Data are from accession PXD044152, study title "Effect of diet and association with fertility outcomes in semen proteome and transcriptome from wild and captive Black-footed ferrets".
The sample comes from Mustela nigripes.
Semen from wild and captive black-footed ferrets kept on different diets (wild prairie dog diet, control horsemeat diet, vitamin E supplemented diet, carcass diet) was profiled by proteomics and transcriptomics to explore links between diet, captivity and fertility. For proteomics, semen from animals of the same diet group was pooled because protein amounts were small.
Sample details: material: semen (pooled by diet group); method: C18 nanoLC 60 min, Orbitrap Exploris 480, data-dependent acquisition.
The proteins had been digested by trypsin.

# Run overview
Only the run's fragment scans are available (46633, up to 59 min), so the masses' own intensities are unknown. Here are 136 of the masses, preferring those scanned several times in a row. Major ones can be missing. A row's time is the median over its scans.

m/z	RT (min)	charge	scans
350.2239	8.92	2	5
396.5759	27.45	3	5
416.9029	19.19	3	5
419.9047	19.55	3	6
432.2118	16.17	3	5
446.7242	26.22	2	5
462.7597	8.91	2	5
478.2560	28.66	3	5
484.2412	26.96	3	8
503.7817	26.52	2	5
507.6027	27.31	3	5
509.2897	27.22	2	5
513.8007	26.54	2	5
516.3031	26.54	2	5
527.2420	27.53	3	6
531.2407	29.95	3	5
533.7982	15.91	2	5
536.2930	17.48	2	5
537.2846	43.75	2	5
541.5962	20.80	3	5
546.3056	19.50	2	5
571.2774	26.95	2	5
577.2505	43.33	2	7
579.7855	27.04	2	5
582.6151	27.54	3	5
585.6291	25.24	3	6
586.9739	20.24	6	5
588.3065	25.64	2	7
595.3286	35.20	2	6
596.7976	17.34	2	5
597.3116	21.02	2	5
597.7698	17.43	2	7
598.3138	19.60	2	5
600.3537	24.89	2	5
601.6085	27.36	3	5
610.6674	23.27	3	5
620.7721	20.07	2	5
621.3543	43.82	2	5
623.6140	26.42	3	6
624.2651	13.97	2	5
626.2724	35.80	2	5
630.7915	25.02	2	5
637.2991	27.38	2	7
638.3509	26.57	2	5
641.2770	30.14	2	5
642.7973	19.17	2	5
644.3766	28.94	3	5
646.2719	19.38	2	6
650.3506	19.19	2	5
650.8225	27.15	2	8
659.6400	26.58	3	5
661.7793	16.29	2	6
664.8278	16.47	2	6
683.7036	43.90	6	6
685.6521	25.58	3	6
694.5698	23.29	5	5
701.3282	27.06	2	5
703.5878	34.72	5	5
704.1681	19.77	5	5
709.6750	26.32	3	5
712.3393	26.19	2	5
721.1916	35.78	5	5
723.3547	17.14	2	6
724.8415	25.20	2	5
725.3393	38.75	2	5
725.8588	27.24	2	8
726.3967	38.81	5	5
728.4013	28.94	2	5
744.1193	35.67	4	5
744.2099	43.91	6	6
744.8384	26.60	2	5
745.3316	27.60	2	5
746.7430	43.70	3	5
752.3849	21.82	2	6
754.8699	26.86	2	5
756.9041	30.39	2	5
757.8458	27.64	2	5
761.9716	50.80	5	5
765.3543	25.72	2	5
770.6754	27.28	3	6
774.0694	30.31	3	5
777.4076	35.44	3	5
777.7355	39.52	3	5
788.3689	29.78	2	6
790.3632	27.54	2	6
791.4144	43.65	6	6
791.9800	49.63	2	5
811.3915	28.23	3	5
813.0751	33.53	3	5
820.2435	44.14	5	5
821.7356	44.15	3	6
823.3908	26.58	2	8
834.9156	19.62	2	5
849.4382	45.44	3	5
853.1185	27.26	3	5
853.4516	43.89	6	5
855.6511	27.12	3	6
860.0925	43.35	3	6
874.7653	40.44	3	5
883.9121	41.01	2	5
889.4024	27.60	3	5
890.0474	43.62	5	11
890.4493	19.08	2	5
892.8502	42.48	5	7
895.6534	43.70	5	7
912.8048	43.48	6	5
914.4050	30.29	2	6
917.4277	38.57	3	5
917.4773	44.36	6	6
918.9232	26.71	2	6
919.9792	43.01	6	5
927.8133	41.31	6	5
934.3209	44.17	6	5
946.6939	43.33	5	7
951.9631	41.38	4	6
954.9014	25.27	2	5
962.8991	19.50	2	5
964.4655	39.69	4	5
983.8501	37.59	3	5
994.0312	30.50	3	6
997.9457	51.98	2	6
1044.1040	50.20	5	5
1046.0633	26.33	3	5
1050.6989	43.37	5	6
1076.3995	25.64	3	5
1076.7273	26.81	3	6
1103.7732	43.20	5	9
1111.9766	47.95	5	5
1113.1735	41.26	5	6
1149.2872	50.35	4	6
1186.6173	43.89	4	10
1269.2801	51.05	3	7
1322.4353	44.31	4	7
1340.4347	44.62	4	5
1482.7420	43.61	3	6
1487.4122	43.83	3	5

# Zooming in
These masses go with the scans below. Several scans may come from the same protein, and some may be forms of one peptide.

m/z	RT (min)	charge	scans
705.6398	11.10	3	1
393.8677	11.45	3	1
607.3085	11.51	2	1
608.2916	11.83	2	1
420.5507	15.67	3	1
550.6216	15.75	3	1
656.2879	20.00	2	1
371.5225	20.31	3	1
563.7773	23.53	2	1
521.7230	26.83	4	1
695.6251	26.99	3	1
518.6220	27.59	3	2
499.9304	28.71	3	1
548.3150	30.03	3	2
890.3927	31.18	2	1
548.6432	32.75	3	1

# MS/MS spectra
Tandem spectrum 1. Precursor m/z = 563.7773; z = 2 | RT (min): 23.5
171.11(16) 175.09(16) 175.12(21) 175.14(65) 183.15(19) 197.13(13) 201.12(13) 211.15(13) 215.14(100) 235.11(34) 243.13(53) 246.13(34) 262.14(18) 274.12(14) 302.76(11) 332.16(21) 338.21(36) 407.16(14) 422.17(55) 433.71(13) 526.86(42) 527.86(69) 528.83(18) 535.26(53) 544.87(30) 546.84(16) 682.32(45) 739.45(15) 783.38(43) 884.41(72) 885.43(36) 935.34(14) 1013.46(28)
Fragment matches: a2 215.14, y7 884.41, y3 422.17, b2 243.13, y4 535.26, y5 682.32, y6 783.38, internal-LC(+57.02)-CO 246.13, y8 1013.46, y2 262.14, internal-LC(+57.02) 274.12, y7-H2O²⁺ 433.71
Proposed sequence: LETTFLC(+57.02)DK 0.99

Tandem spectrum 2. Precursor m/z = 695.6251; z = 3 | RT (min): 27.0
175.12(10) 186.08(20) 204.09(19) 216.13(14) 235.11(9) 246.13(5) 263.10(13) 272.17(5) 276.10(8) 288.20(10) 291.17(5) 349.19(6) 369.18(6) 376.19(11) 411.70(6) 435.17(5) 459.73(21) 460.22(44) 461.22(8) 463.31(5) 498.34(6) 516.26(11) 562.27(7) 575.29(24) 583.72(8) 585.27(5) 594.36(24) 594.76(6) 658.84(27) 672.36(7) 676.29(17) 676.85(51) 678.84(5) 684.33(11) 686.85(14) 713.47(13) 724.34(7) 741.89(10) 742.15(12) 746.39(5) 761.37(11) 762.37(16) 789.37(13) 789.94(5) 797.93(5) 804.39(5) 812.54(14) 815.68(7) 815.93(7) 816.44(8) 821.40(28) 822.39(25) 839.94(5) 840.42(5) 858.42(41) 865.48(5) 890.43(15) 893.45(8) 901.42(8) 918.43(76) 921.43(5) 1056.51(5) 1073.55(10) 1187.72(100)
Fragment matches: y7 918.43, y6 821.40, y7²⁺ 459.73, y2 288.20, y1 175.12, b9²⁺ 583.72, y7-NH3 901.42, y5 724.34
Proposed sequence: NC(+57.02)HC(+57.02)HVGWDPPFC(+57.02)ELR picked at isotope +1 0.30 / N(+0.98)C(+57.02)HC(+57.02)HVGWDPPFC(+57.02)ELR 0.10
The 1 Da shift has two readings: isotope or deamidation.

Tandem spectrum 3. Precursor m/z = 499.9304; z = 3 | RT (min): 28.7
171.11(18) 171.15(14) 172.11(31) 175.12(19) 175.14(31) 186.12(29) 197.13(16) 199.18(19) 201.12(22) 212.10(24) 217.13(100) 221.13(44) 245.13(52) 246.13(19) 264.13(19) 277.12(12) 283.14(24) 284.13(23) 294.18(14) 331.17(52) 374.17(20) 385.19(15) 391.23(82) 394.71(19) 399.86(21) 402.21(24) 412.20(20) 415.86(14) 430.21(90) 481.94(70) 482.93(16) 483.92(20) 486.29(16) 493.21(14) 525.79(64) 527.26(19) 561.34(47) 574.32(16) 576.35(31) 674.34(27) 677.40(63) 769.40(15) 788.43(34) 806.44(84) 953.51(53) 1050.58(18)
Fragment matches: internal-FP-CO 217.13, b4-H2O 430.21, y7 806.44, y3 391.23, y9²⁺ 525.79, y6 677.40, y8 953.51, internal-FP 245.13, y7-H2O 788.43, a2 172.11, y5 576.35, internal-GK 186.12, b6-H2O 674.34, b3-H2O 283.14, b3-NH3 284.13, internal-PFE 374.17, y7-H2O²⁺ 394.71, b5-H2O 527.26, y9 1050.58, y2 294.18
Proposed sequence: QATFPFETGKPFK 0.99

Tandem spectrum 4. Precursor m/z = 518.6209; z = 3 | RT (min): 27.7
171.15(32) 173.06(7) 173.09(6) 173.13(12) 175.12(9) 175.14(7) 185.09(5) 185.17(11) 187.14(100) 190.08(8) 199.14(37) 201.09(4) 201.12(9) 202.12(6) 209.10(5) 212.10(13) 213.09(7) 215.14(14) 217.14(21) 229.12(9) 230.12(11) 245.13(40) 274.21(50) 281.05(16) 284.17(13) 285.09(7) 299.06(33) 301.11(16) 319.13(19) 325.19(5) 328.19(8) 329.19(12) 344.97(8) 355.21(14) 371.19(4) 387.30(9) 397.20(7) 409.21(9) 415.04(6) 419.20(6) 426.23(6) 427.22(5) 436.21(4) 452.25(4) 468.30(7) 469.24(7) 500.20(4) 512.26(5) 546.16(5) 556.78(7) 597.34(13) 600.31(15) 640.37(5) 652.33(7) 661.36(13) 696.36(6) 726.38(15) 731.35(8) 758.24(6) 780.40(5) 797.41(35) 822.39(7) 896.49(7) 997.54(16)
Fragment matches: a2 187.14, y7 797.41, y9 997.54, y6 726.38, y3 355.21, b2 215.14, y2 284.17, y5 597.34, y12-H2O²⁺ 661.36, y8 896.49, y4 468.30, b4-H2O 426.23, y7-NH3 780.40, b6-H2O 640.37, b3-H2O 325.19, b4-NH3 427.22
Proposed sequence: TIQTITVAEEIAHK 0.99

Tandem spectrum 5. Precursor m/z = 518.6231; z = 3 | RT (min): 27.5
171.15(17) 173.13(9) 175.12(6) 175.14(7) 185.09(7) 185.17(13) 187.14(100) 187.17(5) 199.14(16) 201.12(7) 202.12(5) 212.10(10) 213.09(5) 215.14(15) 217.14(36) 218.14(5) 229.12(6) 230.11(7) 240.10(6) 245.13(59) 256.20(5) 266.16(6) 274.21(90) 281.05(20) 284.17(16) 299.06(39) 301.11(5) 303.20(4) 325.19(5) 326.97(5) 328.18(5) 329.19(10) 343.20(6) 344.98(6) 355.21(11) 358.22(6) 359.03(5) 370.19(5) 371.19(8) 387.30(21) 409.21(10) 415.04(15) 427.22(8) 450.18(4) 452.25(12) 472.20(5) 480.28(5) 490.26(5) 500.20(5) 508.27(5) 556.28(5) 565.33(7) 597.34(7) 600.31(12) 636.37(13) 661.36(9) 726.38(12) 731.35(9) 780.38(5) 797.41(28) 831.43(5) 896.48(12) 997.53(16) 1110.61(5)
Same precursor as scan 4 and at about the same time. Recurring here: scan 4's b2, y2, y3, y5, y6, y7, y8 and y9.
Fragment matches: a2 187.14, y7 797.41, y9 997.53, y2 284.17, b2 215.14, y6 726.38, y8 896.48, y3 355.21, y12-H2O²⁺ 661.36, b4-NH3 427.22, y5 597.34, y2-H2O 266.16, b3 343.20, b3-H2O 325.19, y9-H2O²⁺ 490.26, y7-NH3 780.38, y10 1110.61
Proposed sequence: TIQTITVAEEIAHK 0.99

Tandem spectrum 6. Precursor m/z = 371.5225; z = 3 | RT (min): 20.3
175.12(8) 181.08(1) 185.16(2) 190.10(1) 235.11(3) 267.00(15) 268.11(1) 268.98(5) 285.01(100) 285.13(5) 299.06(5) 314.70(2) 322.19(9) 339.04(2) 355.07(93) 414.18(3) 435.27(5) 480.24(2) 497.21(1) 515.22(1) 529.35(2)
Fragment matches: y2 322.19, y1 175.12, y3 435.27, b2 285.13, b3 414.18, b4 515.22, b4-H2O 497.21
Proposed sequence: FHETYLFR 0.90

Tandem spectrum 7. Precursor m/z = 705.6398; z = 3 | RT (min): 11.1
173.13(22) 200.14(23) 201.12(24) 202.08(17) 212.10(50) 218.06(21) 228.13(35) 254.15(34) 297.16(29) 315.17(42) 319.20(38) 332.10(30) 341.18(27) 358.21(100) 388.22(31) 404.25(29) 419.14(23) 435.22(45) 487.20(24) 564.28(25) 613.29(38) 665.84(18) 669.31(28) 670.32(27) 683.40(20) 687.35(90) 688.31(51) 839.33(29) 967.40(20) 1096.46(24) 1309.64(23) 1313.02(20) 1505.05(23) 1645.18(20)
Fragment matches: b3 332.10, y4 404.25, y7 839.33, y5 564.28, y9 1096.46, b4 419.14, b2 218.06, y8 967.40
Proposed sequence: C(+57.02)GNSIVEEKEQC(+57.02)DC(+57.02)GSIK picked at isotope +2 0.90

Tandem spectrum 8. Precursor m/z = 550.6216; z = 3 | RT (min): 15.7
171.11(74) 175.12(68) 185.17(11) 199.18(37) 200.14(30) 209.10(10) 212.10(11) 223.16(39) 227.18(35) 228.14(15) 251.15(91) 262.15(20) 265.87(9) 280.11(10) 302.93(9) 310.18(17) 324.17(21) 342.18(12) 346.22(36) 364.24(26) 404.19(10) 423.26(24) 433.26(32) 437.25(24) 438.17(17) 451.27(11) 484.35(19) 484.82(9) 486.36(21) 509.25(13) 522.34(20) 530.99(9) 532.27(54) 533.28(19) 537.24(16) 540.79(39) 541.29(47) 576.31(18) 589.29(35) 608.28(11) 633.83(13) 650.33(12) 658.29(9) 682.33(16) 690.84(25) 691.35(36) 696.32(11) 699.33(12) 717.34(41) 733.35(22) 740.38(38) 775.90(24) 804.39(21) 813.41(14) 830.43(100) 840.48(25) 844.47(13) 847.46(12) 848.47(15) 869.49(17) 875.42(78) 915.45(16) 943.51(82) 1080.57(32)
Fragment matches: y6 830.43, y7 943.51, b2 171.11, y1 175.12, y8²⁺ 13C 541.29, y5 717.34, y8²⁺ 540.79, y12²⁺ 740.38, y11²⁺ 13C 691.35, y4 589.29, y8 1080.57, internal-HLL 364.24, y11²⁺ 690.84, y13²⁺ 775.90, y9²⁺ 576.31, internal-NDAH 438.17, y11-NH3²⁺ 682.33, y10²⁺ 633.83
Proposed sequence: VAVNDAHLLQYNHR 0.99

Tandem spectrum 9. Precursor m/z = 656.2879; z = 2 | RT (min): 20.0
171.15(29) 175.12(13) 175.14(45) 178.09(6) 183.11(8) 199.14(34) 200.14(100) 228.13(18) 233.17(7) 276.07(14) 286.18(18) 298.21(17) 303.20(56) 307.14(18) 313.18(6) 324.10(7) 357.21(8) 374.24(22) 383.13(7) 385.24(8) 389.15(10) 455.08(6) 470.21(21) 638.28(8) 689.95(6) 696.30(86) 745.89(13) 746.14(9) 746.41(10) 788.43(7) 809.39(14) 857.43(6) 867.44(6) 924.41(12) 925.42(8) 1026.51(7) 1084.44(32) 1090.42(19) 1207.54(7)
Fragment matches: a2 200.14, y5 696.30, y8 1084.44, y3 470.21, y2 307.14, b2 228.13, internal-C(+57.02)D 276.07, y6 809.39, y7 924.41, internal-IC(+57.02)D 389.15, internal-YC(+57.02) 324.10
Proposed sequence: NIC(+57.02)DLPEYC(+57.02)K 0.99

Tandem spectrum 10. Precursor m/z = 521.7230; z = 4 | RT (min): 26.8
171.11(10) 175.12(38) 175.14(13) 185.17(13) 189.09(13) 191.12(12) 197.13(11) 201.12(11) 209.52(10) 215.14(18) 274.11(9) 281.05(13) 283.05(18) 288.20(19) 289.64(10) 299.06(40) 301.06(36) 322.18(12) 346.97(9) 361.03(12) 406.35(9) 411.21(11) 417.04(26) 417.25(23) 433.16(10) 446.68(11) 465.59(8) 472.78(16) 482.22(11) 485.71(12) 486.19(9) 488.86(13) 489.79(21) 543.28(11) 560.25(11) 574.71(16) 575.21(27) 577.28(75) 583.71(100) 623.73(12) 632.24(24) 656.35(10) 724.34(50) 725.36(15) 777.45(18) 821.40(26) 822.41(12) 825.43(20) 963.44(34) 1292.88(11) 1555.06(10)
Fragment matches: b9²⁺ 583.71, y4 577.28, y5 724.34, y1 175.12, b9-NH3²⁺ 575.21, y6 821.40, b10²⁺ 632.24, y3 417.25, y2 288.20, b9-H2O²⁺ 574.71, b10-NH3²⁺ 623.73, y6²⁺ 411.21, y4-NH3 560.25, b7²⁺ 433.16
Proposed sequence: NC(+57.02)HC(+57.02)HVGWDPPFC(+57.02)ELR 0.99

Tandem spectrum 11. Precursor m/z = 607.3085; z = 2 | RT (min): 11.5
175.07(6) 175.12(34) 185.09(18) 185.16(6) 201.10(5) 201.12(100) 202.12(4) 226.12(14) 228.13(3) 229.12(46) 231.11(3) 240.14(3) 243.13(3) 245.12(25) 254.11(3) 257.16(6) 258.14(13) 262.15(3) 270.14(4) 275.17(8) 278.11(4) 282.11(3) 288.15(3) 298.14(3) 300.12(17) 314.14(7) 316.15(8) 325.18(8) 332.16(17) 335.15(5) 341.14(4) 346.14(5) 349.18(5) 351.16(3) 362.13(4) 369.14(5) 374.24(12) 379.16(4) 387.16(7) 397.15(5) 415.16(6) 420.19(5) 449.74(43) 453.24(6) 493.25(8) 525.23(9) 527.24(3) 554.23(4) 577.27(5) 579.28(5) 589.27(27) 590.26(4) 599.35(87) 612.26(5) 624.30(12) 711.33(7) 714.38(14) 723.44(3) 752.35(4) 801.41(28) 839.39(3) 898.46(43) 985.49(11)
Fragment matches: a2 201.12, y5 599.35, b2 229.12, y8²⁺ 449.74, y8 898.46, y7 801.41, internal-SP 185.09, internal-PSD 300.12, y6 714.38, internal-PQ 226.12, y2-NH3 258.14, internal-PSDPQV 624.30, y3 374.24, y9 985.49, internal-PSDPQ 525.23, internal-PQV 325.18, y2 275.17, y9²⁺ 493.25, b3 316.15, internal-PQVQ 453.24, y2-H2O 257.16, y6-NH3²⁺ 349.18, a2 13C 202.12, internal-PSD-H2O 282.11, b3-H2O 298.14, internal-QV 228.13, a3 288.15
Proposed sequence: DLSPSDPQVQK 0.99

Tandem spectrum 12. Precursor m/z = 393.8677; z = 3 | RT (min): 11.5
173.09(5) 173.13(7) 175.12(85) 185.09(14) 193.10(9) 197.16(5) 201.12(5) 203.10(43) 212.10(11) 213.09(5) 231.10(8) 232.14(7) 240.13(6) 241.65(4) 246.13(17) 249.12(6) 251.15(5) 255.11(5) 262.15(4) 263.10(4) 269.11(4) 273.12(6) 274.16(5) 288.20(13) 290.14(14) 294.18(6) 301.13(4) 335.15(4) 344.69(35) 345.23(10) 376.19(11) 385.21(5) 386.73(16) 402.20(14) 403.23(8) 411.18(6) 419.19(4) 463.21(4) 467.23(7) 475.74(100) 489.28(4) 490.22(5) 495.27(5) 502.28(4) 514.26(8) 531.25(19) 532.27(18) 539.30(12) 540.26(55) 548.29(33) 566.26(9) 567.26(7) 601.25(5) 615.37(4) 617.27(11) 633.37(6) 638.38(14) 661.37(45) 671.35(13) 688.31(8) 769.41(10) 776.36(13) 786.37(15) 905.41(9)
Fragment matches: y1 175.12, a2 246.13, y6 638.38, y5 539.30, y3 345.23, y7 769.41, y2 232.14, b3 411.18, y7²⁺ 385.21, y4²⁺ 241.65
Proposed sequence: C(+57.02)LHMVGHLGR 0.99

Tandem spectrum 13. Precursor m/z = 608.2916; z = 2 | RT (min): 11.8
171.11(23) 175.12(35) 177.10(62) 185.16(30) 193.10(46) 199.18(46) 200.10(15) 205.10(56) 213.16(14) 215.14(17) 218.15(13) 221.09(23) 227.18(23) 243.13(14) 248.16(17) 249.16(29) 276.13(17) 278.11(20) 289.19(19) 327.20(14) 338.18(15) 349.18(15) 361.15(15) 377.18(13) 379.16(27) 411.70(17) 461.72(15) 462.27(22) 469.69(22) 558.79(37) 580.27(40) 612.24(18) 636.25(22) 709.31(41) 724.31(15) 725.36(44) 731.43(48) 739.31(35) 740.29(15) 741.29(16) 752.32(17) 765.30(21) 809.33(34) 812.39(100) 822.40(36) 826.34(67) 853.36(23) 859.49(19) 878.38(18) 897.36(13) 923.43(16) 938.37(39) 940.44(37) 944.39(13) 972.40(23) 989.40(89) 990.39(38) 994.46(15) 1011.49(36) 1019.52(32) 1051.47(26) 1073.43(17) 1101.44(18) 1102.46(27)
Fragment matches: y7 812.39, a2 177.10, b2 205.10, y6 725.36, y8 940.44, y9 1011.49, y1 175.12, b3 276.13, y8-NH3 923.43, y8-H2O²⁺ 461.72, y2 338.18, y9-NH3 994.46
Proposed sequence: GFAQSSNSVYR 0.99

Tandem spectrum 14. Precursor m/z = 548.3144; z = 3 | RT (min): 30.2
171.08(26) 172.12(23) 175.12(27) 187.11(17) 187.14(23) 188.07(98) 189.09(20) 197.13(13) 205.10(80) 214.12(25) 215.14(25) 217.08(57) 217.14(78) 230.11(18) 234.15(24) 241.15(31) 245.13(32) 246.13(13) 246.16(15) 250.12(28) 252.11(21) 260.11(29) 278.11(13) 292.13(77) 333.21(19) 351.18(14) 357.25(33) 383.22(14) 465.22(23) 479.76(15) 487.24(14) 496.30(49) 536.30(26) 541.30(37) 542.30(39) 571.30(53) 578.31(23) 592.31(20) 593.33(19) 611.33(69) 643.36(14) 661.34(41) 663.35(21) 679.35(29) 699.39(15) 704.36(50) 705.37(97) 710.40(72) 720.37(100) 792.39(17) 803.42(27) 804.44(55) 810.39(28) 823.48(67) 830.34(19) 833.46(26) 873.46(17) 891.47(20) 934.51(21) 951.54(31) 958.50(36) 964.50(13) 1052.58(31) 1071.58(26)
Fragment matches: a2 217.14, y5 571.30, y9 958.50, b2 245.13, y1 175.12, y10²⁺ 536.30, y10 1071.58, y9²⁺ 479.76, y6 699.39, y12²⁺ 643.36
Proposed sequence: MLITILGTTKPNANR 0.99

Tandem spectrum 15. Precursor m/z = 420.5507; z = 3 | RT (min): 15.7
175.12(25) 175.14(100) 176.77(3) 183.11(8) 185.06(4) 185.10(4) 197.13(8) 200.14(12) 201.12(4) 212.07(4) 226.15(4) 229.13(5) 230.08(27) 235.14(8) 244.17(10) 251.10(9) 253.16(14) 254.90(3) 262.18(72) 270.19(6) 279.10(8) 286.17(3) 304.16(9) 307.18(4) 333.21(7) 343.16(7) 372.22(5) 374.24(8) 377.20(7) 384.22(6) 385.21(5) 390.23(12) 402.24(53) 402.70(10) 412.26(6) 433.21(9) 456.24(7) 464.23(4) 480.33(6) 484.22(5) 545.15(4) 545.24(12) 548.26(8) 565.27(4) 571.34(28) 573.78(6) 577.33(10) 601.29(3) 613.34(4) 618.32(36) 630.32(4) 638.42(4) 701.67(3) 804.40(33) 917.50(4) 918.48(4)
Fragment matches: y5 618.32, y6 804.40, y1 175.12, y6²⁺ 402.70, y3 433.21, y2 304.16, b4 456.24, b3 343.16, y9²⁺ 573.78, y9-NH3²⁺ 565.27, y7 917.50, a2 201.12, y5-NH3 601.29
Proposed sequence: LDNLWGKEER 0.65 / LDNIWGKEER 0.35
Leucine and isoleucine cannot be told apart here.

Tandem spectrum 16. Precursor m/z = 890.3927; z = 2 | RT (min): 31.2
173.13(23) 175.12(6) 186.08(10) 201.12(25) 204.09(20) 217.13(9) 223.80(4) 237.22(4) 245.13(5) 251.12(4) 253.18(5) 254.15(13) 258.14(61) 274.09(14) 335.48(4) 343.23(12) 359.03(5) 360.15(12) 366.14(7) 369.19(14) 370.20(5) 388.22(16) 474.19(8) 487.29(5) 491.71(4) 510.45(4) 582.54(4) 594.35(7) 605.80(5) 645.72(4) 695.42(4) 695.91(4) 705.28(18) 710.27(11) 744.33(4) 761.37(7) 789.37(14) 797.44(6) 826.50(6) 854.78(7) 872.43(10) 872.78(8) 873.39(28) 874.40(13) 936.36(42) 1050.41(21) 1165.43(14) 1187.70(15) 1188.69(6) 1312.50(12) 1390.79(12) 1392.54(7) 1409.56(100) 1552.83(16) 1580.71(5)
Fragment matches: y11 1409.56, b3 258.14, y7 936.36, b2 201.12, a2 173.13, y8 1050.41, y11²⁺ 705.28, y9 1165.43, internal-PFD 360.15, y10 1312.50, y5 710.27, internal-PF-CO 217.13, y11-NH3 1392.54, y1 175.12, internal-PF 245.13
Proposed sequence: SIGIPFDNPEC(+57.02)SC(+57.02)QR 0.99

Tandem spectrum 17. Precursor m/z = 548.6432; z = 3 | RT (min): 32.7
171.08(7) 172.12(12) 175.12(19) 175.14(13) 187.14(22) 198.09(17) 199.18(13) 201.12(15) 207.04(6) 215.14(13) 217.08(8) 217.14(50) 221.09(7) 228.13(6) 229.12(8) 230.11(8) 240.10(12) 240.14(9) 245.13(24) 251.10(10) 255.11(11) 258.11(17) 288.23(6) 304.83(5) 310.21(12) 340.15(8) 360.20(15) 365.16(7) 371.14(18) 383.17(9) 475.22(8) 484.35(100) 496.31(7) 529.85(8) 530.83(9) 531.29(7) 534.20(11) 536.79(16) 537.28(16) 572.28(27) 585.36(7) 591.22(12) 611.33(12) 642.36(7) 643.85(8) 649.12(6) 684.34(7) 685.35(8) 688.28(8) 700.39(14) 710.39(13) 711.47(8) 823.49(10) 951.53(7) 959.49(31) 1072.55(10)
Relative to scan 14, this peptide measures about 0.99 Da heavier. Shared peaks include scan 14's b2 and y1. Shifted by that mass, divided by the ion's charge: scan 14's y5 to 572.28, y9 to 959.49, y10²⁺ to 536.79, y12²⁺ to 643.85.
Fragment matches: a2 217.14, y9 959.49, y5 572.28, b2 245.13, y1 175.12, y10²⁺ 536.79, y3 360.20, y13²⁺ 700.39, y4 475.22, y12²⁺ 643.85, b11²⁺ 585.36
Proposed sequence: MLITILGTTKPN(+0.98)ANR 0.90 / MLITILGTTKPNAN(+0.98)R 0.10
Localization is not certain.

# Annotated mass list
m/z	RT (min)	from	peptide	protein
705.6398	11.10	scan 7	C(+57.02)GNSIVEEKEQC(+57.02)DC(+57.02)GSIK picked at isotope +2	Disintegrin and metalloproteinase domain-containing protein 29-like (A0A8U0T8T7)
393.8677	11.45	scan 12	C(+57.02)LHMVGHLGR	Disintegrin and metalloproteinase domain-containing protein 29-like (A0A8U0T8T7)
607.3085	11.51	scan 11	DLSPSDPQVQK	CST6
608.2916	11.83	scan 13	GFAQSSNSVYR	Disintegrin and metalloproteinase domain-containing protein 29-like (A0A8U0T8T7)
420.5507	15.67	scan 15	LDNLWGKEER (I or L uncertain)	LGALS3
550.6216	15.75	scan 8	VAVNDAHLLQYNHR	LGALS3
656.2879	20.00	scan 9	NIC(+57.02)DLPEYC(+57.02)K	Disintegrin and metalloproteinase domain-containing protein 29-like (A0A8U0T8T7)
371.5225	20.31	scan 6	FHETYLFR	Disintegrin and metalloproteinase domain-containing protein 29-like (A0A8U0T8T7)
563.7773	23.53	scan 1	LETTFLC(+57.02)DK	Disintegrin and metalloproteinase domain-containing protein 29-like (A0A8U0T8T7)
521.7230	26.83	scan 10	NC(+57.02)HC(+57.02)HVGWDPPFC(+57.02)ELR	Disintegrin and metalloproteinase domain-containing protein 29-like (A0A8U0T8T7)
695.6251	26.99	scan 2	NC(+57.02)HC(+57.02)HVGWDPPFC(+57.02)ELR picked at isotope +1 (only a guess)	Disintegrin and metalloproteinase domain-containing protein 29-like (A0A8U0T8T7), if the peptide is right
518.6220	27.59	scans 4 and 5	TIQTITVAEEIAHK	Disintegrin and metalloproteinase domain-containing protein 29-like (A0A8U0T8T7)
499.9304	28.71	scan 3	QATFPFETGKPFK	LGALS3
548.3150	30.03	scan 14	MLITILGTTKPNANR	LGALS3
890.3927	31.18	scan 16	SIGIPFDNPEC(+57.02)SC(+57.02)QR	Disintegrin and metalloproteinase domain-containing protein 29-like (A0A8U0T8T7)
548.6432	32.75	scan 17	MLITILGTTKPN(+0.98)ANR (site uncertain)	LGALS3

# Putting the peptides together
- Scans 1, 4, 5, 6, 7, 9, 10, 12, 13 and 16: 9 peptides of Disintegrin and metalloproteinase domain-containing protein 29-like (LOC101683870, A0A8U0T8T7, Mustela putorius). These scans cover residues 200-210, 269-276, 308-317, 333-347, 399-416, 430-438, 459-468, 642-657 and 709-722 of its 725 residues. Scan 2 may belong here too.
- Scans 3, 8, 14, 15 and 17: 4 peptides of Galectin (LGALS3, M3Y2X7, Mustela putorius). These scans cover residues 167-181, 214-236 and 248-261 of its 287 residues.